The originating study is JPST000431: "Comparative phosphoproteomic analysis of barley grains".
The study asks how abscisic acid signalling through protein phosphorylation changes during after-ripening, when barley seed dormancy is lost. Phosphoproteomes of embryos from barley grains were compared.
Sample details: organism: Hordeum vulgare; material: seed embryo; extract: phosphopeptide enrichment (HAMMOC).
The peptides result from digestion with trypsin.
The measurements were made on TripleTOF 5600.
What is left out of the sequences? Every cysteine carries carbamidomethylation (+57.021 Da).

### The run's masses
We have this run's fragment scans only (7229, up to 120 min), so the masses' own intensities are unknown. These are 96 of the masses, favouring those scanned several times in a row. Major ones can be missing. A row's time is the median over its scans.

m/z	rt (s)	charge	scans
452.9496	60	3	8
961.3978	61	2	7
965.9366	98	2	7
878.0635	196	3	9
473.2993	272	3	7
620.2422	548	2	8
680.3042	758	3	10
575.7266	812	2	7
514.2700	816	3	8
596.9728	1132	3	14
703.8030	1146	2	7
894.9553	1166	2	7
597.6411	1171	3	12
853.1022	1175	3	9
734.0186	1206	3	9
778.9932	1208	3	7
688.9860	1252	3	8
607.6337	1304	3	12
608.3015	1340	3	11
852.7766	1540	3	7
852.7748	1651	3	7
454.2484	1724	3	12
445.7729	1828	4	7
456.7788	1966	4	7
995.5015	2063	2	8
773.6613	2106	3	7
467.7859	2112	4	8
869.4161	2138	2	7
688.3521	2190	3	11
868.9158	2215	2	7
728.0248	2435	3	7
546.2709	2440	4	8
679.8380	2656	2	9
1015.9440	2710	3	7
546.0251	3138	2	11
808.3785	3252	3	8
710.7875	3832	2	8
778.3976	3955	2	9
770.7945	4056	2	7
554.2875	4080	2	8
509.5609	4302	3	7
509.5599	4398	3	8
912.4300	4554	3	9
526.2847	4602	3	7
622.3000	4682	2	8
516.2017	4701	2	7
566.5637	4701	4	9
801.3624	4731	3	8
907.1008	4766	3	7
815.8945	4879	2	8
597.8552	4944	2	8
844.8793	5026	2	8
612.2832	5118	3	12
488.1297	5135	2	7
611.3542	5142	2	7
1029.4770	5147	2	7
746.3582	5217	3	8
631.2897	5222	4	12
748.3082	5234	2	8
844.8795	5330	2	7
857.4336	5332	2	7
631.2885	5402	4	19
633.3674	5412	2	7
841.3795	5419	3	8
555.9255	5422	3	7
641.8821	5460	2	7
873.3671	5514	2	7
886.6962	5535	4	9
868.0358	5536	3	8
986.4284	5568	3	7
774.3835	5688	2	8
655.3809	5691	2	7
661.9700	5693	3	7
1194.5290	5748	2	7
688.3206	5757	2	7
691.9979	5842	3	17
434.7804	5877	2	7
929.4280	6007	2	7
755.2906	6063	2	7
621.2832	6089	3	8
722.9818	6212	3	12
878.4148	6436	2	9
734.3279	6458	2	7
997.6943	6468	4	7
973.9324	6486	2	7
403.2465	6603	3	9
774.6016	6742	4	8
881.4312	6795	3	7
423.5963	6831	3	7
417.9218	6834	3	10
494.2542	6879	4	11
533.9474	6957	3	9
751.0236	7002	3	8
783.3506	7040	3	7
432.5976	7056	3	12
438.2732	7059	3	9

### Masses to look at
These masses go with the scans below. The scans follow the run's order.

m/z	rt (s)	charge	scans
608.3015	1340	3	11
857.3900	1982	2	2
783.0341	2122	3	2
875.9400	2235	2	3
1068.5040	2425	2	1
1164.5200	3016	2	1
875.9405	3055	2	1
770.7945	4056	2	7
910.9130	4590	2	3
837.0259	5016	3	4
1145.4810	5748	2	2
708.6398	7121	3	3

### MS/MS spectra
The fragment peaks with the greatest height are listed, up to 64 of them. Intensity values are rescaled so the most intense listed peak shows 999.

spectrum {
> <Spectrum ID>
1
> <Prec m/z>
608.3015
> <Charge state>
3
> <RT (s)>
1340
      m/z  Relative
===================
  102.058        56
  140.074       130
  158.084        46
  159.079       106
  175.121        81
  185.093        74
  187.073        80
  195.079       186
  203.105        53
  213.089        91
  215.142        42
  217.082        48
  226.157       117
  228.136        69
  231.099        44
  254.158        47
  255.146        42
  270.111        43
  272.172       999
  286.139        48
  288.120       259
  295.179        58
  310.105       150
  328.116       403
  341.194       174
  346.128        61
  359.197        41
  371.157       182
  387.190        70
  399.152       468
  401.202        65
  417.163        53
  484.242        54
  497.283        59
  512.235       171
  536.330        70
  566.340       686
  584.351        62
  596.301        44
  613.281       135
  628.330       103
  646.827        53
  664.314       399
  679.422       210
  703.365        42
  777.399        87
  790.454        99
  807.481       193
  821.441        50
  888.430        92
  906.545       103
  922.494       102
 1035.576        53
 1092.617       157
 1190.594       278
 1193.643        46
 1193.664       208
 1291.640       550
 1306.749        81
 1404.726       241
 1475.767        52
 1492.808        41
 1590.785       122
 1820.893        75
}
Best candidate: ETDALTGEVQLPKS[Phospho]PR as its M+2 isotope
Confidence: very likely
Close rivals: none
Matched peaks:
y1	175.121
y2	272.172
y5	664.314
y6	777.399
y10	1190.594
y11	1291.640
y12	1404.726
y13	1475.767
y14	1590.785
b2	231.099
b3	346.128
b4	417.163
y2-NH3	255.146
y3-H3PO4	341.194
y5-H3PO4	566.340
y6-H3PO4	679.422
y7-H3PO4	807.481
y7-NH3	888.430
y8-H3PO4	906.545
y10-H3PO4	1092.617
y11-H3PO4	1193.664
y12-H3PO4	1306.749
y14-H3PO4	1492.808
b2-H2O	213.089
b3-H2O	328.116
b4-H2O	399.152
b5-H2O	512.235
b6-H2O	613.281
a2	203.105
p	1820.893
internal DA	187.073
internal TD	217.082
internal PK	226.157
internal VQ	228.136
internal TDA-H2O	270.111
internal GEV	286.139
internal TDA	288.120
internal TGEV	387.190
internal TDAL	401.202

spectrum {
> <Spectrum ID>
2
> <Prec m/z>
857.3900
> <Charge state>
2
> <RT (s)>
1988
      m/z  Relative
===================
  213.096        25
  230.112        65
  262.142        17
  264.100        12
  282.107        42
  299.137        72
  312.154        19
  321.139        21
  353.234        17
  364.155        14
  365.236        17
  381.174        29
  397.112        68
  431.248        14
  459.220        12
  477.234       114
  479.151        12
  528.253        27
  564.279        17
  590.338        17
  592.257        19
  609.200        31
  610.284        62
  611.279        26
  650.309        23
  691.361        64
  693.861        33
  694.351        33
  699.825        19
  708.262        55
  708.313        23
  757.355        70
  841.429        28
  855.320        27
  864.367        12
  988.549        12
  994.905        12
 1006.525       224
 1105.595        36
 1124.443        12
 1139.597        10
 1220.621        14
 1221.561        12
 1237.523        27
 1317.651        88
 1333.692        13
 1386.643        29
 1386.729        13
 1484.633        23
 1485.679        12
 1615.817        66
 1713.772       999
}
Best candidate: TQS[Phospho]PDVFPATISQDK
Confidence: near certain
Close rivals: none
Matched peaks:
y2	262.142
y4	477.234
y6	691.361
y9	1006.525
y10	1105.595
y11	1220.621
y12	1317.651
b2	230.112
b3	397.112
b5	609.200
b6	708.262
b7	855.320
y4-H2O	459.220
y8-H2O	841.429
y13-H3PO4^2+	693.861
b3-H3PO4	299.137
b6-H3PO4	610.284
b7-H3PO4	757.355
p	1713.772
internal PDV	312.154

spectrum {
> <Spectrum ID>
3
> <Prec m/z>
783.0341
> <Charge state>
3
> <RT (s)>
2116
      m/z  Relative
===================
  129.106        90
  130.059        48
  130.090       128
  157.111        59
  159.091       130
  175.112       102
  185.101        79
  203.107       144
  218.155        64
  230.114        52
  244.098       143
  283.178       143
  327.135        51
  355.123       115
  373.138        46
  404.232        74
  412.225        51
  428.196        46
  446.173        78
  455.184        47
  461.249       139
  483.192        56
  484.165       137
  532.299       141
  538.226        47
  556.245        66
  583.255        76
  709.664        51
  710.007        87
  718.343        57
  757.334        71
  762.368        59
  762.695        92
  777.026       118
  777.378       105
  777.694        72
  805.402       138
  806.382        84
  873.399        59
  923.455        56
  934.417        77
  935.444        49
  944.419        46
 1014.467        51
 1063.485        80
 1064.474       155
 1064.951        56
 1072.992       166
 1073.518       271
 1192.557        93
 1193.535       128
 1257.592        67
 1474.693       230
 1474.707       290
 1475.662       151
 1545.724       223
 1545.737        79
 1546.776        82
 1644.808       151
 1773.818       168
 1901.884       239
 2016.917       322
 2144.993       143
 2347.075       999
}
Best candidate: TTQDGAEVAPGKEEESWAGWAK
Confidence: near certain
Close rivals: none
Matched peaks:
y3	404.232
y4	461.249
y7	805.402
y9	1063.485
y13	1474.693
y14	1545.737
y15	1644.808
y16	1773.818
y18	1901.884
y19	2016.917
y20	2144.993
y20^2+	1072.992
b9	873.399
y20-NH3^2+	1064.474
b6-H2O	556.245
p-H2O^3+	777.026
p	2347.075
internal PGK	283.178
internal DGAE	373.138
W immonium	159.091

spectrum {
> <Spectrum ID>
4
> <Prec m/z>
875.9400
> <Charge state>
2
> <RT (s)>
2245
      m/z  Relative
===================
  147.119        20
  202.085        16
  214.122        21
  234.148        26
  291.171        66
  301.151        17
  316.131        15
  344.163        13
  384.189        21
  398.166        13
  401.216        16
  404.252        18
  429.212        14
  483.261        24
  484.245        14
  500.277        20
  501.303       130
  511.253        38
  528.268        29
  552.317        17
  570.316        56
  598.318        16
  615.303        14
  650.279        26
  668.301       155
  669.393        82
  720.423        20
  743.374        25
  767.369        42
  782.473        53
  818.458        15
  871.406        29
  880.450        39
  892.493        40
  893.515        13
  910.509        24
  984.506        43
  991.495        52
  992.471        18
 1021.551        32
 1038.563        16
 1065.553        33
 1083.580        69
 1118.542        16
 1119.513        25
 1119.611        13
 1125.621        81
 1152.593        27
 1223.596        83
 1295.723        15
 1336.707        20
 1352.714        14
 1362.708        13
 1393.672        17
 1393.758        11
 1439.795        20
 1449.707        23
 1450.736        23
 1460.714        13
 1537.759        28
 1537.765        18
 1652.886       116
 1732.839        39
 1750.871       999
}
Best candidate: VNSGGLSQQLVS[Phospho]PLGSK
Confidence: near certain
Close rivals: none
Matched peaks:
y2	234.148
y3	291.171
y4	404.252
y5	501.303
y6	668.301
y7	767.369
y8	880.450
y11	1223.596
y12	1336.707
y14	1450.736
y15	1537.765
b2	214.122
b3	301.151
b6	528.268
b7	615.303
b8	743.374
b10	984.506
b11	1083.580
b14	1460.714
y6-H3PO4	570.316
y6-H2O	650.279
y7-H3PO4	669.393
y8-H3PO4	782.473
y9-NH3	991.495
y10-H2O	1118.542
y11-H3PO4	1125.621
y13-H3PO4	1295.723
y15-H3PO4	1439.795
b5-NH3	398.166
b6-NH3	511.253
b11-H2O	1065.553
b12-H3PO4	1152.593
p	1750.871

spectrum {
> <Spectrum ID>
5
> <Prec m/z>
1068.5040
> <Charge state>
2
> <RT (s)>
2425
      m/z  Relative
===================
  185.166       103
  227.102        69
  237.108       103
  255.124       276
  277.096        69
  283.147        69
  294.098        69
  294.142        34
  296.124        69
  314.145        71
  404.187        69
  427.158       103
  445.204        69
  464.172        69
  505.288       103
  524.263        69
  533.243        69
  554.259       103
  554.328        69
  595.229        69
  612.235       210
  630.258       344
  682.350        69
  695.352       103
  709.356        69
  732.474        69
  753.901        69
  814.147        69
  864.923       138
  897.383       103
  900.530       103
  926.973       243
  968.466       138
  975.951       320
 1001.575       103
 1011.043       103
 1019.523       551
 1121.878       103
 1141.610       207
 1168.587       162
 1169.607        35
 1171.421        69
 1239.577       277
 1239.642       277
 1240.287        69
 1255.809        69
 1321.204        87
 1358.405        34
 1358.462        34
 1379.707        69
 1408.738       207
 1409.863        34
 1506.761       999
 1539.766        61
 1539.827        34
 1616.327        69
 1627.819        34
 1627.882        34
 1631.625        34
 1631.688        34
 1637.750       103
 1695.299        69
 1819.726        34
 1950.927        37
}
Best candidate: NAPESMPAVAS[Phospho]TPANLSTAVK
Confidence: toss-up
Close rivals: NAPESMPAVAST[Phospho]PANLSTAVK [long shot]; NAPESMPAVASTPANLS[Phospho]TAVK [long shot]
Positional isomers that this scan does not fully resolve.
Matched peaks, assuming the first:
y5	505.288
y9	900.530
y10	1001.575
y12	1239.577
y15	1506.761
y19	1950.927
y19^2+	975.951
b6	630.258
b10	968.466
b16	1631.688
y12-H3PO4	1141.610
y16-H3PO4	1539.827
y19-H3PO4^2+	926.973
b6-H2O	612.235
p-H3PO4^2+	1019.523
internal PE	227.102

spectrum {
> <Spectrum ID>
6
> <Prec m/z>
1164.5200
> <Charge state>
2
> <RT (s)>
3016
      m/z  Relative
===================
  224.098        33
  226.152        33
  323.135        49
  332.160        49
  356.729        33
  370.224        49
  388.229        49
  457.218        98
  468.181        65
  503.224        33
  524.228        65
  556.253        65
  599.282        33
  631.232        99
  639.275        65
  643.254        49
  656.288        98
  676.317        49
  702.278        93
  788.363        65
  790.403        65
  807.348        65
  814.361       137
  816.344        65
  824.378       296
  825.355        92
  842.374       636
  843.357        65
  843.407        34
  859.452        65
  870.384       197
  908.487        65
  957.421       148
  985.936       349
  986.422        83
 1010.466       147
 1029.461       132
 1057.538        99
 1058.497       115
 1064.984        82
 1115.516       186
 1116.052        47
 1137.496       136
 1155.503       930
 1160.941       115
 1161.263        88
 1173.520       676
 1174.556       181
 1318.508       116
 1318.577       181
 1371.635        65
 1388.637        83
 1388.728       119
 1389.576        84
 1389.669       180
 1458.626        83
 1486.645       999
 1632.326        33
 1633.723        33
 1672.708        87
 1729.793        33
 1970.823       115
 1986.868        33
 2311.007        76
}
Best candidate: AQASPSGGWPAYPTSPAAYGS[Phospho]PK
Confidence: very likely
Close rivals: AQASPSGGWPAYPTSPAAY[Phospho]GSPK [long shot]
Positional isomers that this scan does not fully resolve.
Matched peaks, assuming the first:
y4	468.181
y6	702.278
y8	870.384
y9	957.421
y11	1155.503
y12	1318.577
y14	1486.645
y15	1672.708
y16	1729.793
y19^2+	985.936
y20^2+	1029.461
y21^2+	1064.984
b7	599.282
b8	656.288
b9	842.374
b11	1010.466
b12	1173.520
b14	1371.635
y2-H2O	226.152
y11-H3PO4	1057.538
y11-H2O	1137.496
b8-NH3	639.275
b9-H2O	824.378
b9-NH3	825.355
b21-H3PO4	1986.868
p-H3PO4^2+	1115.516
internal PAY	332.160

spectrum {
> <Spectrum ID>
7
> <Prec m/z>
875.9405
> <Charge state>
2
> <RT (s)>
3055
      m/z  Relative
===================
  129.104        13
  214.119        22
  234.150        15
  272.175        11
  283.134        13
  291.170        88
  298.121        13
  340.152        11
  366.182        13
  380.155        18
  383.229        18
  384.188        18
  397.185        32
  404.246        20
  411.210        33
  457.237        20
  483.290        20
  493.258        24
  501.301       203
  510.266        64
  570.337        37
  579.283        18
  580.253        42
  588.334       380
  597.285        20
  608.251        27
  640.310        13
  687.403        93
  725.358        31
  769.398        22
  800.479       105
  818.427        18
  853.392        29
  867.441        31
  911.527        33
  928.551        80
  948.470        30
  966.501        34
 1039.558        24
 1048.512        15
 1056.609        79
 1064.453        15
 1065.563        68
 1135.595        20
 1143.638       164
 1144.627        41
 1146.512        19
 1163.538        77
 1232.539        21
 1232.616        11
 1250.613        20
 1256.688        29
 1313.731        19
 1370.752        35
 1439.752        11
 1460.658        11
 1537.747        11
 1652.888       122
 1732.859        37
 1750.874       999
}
Same precursor as scan 4, but 14 min later. A modification may sit on another residue here, which would move the fragments between the two sites. The peaks in common include scan 4's b2, y3, y4, y5 and y15.
Best candidate: VNS[Phospho]GGLSQQLVSPLGSK
Confidence: near certain
Close rivals: none
Matched peaks:
y3	291.170
y4	404.246
y5	501.301
y6	588.334
y7	687.403
y8	800.479
y9	928.551
y10	1056.609
y11	1143.638
y13	1313.731
y14	1370.752
y15	1537.747
y15^2+	769.398
b2	214.119
b6	608.251
b11	1163.538
y5-H2O	483.290
y9-NH3	911.527
y10-NH3	1039.558
b5-H3PO4	397.185
b6-H3PO4	510.266
b8-H3PO4	725.358
b10-H3PO4	966.501
b11-H3PO4	1065.563
b11-NH3	1146.512
a6	580.253
p-NH3^2+	867.441
p	1750.874
internal LSQQ	457.237

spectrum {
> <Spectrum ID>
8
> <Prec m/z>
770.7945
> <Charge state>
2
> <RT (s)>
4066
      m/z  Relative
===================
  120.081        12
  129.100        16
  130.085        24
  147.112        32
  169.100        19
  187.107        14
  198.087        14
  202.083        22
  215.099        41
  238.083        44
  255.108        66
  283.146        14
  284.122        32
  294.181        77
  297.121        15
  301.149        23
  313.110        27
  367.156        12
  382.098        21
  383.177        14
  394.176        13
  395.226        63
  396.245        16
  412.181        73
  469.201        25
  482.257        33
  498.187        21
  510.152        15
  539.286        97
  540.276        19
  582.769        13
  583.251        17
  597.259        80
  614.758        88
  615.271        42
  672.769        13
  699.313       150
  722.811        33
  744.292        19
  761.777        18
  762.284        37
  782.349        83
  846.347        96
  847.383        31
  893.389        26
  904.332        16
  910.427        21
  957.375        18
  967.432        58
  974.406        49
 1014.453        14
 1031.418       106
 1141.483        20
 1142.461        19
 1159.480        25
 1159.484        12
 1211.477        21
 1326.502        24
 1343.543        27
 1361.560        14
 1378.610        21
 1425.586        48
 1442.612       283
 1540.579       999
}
Best candidate: VDS[Phospho]QGQM[Oxidation]CGSTFK
Confidence: near certain
Close rivals: none
Matched peaks:
y1	147.112
y2	294.181
y3	395.226
y4	482.257
y5	539.286
y6	699.313
y7	846.347
y8	974.406
y9	1031.418
y10	1159.484
y11	1326.502
b2	215.099
b3	382.098
b4	510.152
y1-NH3	130.085
y7-CH4SO	782.349
y8-NH3	957.375
y9-CH4SO	967.432
y10-H2O	1141.483
y10-NH3	1142.461
y11-H3PO4^2+	614.758
y12-H3PO4	1343.543
b3-H3PO4	284.122
b4-H3PO4	412.181
b5-H3PO4	469.201
b6-H3PO4	597.259
b7-H3PO4	744.292
b8-H3PO4	904.332
a2	187.107
p-H2O^2+	761.777
p-NH3^2+	762.284
p	1540.579
F immonium	120.081

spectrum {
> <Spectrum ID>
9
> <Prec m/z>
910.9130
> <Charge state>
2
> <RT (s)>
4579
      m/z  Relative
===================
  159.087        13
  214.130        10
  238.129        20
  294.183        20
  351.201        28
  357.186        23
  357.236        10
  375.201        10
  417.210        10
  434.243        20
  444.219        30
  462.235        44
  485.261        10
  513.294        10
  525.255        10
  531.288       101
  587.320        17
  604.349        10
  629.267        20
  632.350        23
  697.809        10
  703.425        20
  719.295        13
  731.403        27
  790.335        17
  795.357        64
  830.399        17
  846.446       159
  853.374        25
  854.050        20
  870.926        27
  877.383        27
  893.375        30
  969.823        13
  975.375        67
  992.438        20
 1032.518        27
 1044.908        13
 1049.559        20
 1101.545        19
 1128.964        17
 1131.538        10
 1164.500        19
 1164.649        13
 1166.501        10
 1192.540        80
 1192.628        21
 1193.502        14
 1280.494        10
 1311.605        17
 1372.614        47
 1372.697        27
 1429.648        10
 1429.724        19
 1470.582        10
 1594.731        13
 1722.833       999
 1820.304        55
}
Best candidate: RTVQFVDWCPT[Phospho]GFK
Confidence: near certain
Close rivals: none
Matched peaks:
y2	294.183
y3	351.201
y5	629.267
y7	975.375
b5	632.350
b7	846.446
b8	1032.518
b9	1192.540
y4-H3PO4	434.243
y5-H3PO4	531.288
y8-H3PO4	992.438
b12-H3PO4	1429.648
internal VQF	375.201

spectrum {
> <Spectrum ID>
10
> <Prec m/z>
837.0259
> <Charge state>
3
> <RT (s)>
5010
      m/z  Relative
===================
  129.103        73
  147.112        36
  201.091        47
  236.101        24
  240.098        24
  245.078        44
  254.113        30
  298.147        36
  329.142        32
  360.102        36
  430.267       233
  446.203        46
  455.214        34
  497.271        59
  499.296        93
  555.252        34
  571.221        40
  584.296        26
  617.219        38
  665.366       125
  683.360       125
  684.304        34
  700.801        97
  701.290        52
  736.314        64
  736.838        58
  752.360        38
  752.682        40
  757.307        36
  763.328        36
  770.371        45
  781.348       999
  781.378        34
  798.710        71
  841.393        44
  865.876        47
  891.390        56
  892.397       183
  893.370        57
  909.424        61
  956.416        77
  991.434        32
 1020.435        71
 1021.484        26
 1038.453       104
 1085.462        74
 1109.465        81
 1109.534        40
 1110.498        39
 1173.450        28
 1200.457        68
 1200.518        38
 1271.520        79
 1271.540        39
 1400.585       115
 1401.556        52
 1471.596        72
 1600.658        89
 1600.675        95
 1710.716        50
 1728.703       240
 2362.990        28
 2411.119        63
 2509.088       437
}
Best candidate: KAPEASADADEDAEAEQPSS[Phospho]PSVK
Confidence: very likely
Close rivals: none
Matched peaks:
y1	147.112
y4	430.267
y6	684.304
y7	781.348
y8	909.424
y8^2+	455.214
y9	1038.453
y10^2+	555.252
b5	497.271
b6	584.296
b8	770.371
b9	841.393
b10	956.416
b11	1085.462
b12	1200.518
b13	1271.540
b14	1400.585
b14^2+	700.801
b15	1471.596
b15^2+	736.314
b16	1600.658
b17	1728.703
b23	2362.990
y1-H2O	129.103
y5-H3PO4	499.296
y7-H3PO4	683.360
y7-H2O	763.328
y8-H2O	891.390
y8-NH3	892.397
y8-H2O^2+	446.203
y9-H2O	1020.435
b8-H2O	752.360
b17-H2O	1710.716
b20-H3PO4^2+	991.434
b23-NH3^2+	1173.450
internal DE	245.078
internal DED	360.102

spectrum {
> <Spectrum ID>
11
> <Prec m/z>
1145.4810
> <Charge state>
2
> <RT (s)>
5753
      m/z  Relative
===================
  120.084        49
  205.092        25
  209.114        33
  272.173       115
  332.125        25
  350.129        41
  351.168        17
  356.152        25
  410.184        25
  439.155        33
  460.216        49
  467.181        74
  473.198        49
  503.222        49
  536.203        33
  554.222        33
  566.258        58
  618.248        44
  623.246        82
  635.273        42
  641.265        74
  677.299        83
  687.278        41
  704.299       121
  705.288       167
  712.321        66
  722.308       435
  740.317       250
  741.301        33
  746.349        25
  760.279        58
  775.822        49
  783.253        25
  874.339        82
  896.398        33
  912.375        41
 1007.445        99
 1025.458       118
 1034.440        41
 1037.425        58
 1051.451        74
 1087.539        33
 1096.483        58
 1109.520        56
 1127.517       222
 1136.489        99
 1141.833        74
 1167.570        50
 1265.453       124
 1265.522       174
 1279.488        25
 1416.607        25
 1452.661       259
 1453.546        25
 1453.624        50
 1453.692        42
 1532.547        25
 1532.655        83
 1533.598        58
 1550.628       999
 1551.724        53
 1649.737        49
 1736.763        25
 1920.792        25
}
Best candidate: GFFDSSVPSTPMYNSSFS[Phospho]PR
Confidence: likely
Close rivals: GFFDSSVPSTPMYNSS[Phospho]FSPR [long shot]; GFFDSSVPSTPMYNS[Phospho]SFSPR [long shot]
Positional isomers that this scan does not fully resolve.
Matched peaks, assuming the first:
y2	272.173
y7	874.339
y8	1037.425
y10	1265.522
y13	1550.628
y13^2+	775.822
y15	1736.763
y16^2+	912.375
b5	554.222
b6	641.265
b7	740.317
b10	1025.458
b13	1416.607
y13-H3PO4	1452.661
y13-NH3	1533.598
y14-H3PO4	1551.724
y18-H2O^2+	1034.440
b6-H2O	623.246
b7-H2O	722.308
b10-H2O	1007.445
b18-H3PO4	1920.792
p-H3PO4^2+	1096.483
p-H2O^2+	1136.489
internal PSTPMY	677.299
F immonium	120.084

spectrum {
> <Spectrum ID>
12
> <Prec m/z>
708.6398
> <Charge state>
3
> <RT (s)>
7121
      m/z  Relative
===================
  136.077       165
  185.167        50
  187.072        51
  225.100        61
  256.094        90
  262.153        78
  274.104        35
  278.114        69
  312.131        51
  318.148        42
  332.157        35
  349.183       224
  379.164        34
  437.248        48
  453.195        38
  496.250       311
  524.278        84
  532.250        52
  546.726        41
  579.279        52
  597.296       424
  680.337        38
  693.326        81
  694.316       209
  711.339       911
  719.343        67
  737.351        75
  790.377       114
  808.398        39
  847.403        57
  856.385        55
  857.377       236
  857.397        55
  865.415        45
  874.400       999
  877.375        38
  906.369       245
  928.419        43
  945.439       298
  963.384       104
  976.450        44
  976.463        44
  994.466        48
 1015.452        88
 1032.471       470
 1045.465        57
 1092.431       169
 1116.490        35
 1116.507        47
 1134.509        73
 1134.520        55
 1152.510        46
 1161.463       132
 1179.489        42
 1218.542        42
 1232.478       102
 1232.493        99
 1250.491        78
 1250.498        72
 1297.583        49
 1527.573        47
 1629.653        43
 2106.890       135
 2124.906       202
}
Best candidate: VISHSSS[Phospho]GAGESAYNTFSSR
Confidence: toss-up
Close rivals: VISHSS[Phospho]SGAGESAYNTFSSR [toss-up]
Positional isomers that this scan does not fully resolve.
Matched peaks, assuming the first:
y2	262.153
y3	349.183
y4	496.250
y5	597.296
y6	711.339
y7	874.400
y8	945.439
y9	1032.471
y11	1218.542
b4	437.248
b5	524.278
b9	906.369
b10	963.384
b11	1092.431
b11^2+	546.726
b13	1250.498
y3-NH3	332.157
y5-H2O	579.279
y6-H2O	693.326
y6-NH3	694.316
y7-H2O	856.385
y7-NH3	857.377
y8-NH3	928.419
y9-NH3	1015.452
b7-H3PO4	680.337
b8-H3PO4	737.351
b9-H3PO4	808.398
b10-H3PO4	865.415
b11-H3PO4	994.466
b12-H2O	1161.463
b13-H3PO4	1152.510
b13-H2O	1232.493
a2	185.167
internal GE	187.072
internal GES-H2O	256.094
internal GES	274.104
internal YN	278.114
internal SHS	312.131
Y immonium	136.077

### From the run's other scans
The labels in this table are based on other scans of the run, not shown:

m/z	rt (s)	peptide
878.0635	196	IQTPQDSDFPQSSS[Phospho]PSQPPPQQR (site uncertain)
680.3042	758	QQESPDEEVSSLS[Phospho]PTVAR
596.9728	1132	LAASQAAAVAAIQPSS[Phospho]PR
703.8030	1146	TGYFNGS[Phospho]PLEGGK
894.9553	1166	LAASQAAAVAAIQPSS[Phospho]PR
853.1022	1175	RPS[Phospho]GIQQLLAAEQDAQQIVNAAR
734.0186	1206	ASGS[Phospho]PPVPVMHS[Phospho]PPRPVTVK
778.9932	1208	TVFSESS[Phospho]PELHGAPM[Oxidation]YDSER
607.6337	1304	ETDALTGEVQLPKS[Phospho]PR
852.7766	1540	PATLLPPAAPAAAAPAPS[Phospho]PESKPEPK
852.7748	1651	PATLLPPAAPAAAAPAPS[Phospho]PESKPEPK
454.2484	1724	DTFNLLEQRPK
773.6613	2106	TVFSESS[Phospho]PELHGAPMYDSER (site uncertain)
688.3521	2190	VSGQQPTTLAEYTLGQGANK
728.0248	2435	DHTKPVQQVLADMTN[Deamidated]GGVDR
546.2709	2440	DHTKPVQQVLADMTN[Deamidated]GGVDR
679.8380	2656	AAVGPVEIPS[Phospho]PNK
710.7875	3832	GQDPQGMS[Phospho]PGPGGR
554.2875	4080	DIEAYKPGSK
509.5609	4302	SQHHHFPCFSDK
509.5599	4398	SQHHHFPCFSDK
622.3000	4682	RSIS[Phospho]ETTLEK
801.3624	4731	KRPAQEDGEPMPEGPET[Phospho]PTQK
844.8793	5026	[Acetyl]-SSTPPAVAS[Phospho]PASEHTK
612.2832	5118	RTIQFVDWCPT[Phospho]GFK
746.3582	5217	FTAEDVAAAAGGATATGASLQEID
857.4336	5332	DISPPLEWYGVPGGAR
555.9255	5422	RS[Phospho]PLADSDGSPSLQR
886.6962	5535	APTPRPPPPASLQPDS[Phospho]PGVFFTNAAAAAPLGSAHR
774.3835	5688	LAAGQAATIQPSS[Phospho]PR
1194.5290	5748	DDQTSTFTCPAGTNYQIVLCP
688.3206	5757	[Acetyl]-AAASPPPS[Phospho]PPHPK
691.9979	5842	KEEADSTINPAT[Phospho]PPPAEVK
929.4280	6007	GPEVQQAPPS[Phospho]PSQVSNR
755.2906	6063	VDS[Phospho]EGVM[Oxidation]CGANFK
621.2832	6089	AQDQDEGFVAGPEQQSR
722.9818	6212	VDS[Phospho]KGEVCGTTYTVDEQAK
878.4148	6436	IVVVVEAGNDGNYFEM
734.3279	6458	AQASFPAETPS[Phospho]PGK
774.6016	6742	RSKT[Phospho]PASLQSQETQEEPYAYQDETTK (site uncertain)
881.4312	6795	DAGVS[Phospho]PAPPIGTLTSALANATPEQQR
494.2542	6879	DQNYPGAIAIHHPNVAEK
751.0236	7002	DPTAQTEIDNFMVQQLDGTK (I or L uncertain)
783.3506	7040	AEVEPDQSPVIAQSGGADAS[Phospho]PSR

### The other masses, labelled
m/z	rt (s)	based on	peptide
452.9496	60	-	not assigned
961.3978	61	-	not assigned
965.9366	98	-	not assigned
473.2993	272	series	probably an ethoxylated polymer, in a series 44.026 Da apart in neutral mass
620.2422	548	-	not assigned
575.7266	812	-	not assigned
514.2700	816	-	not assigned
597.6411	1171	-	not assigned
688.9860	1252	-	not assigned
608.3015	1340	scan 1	ETDALTGEVQLPKS[Phospho]PR as its M+2 isotope
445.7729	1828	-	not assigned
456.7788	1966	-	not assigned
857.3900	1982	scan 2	TQS[Phospho]PDVFPATISQDK
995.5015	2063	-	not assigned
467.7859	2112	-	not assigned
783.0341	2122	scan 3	TTQDGAEVAPGKEEESWAGWAK
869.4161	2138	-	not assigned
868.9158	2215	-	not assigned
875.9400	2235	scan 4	VNSGGLSQQLVS[Phospho]PLGSK
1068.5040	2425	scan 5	NAPESMPAVAS[Phospho]TPANLSTAVK (site uncertain)
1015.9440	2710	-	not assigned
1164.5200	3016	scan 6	AQASPSGGWPAYPTSPAAYGS[Phospho]PK (site uncertain)
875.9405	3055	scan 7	VNS[Phospho]GGLSQQLVSPLGSK
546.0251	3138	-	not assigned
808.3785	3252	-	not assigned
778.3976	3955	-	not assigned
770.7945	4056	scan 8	VDS[Phospho]QGQM[Oxidation]CGSTFK
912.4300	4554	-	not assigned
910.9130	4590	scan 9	RTVQFVDWCPT[Phospho]GFK
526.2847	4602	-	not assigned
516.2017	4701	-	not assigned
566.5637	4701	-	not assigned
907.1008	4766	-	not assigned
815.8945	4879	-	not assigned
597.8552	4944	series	probably an ethoxylated polymer, in a series 44.026 Da apart in neutral mass
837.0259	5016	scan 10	KAPEASADADEDAEAEQPSS[Phospho]PSVK
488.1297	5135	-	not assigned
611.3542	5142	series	probably an ethoxylated polymer, in a series 44.026 Da apart in neutral mass
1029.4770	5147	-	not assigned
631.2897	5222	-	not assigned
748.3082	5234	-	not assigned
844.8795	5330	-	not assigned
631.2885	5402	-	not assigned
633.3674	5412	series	probably an ethoxylated polymer, in a series 44.026 Da apart in neutral mass
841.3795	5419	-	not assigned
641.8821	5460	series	probably an ethoxylated polymer, in a series 44.026 Da apart in neutral mass
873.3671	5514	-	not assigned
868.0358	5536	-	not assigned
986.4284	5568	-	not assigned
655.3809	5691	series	probably an ethoxylated polymer, in a series 44.026 Da apart in neutral mass
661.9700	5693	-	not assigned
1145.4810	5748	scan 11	GFFDSSVPSTPMYNSSFS[Phospho]PR (site uncertain)
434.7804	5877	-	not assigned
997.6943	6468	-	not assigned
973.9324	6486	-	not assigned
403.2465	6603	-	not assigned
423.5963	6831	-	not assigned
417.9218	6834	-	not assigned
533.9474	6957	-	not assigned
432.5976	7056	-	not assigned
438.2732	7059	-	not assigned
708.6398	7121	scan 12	VISHSSS[Phospho]GAGESAYNTFSSR (site uncertain)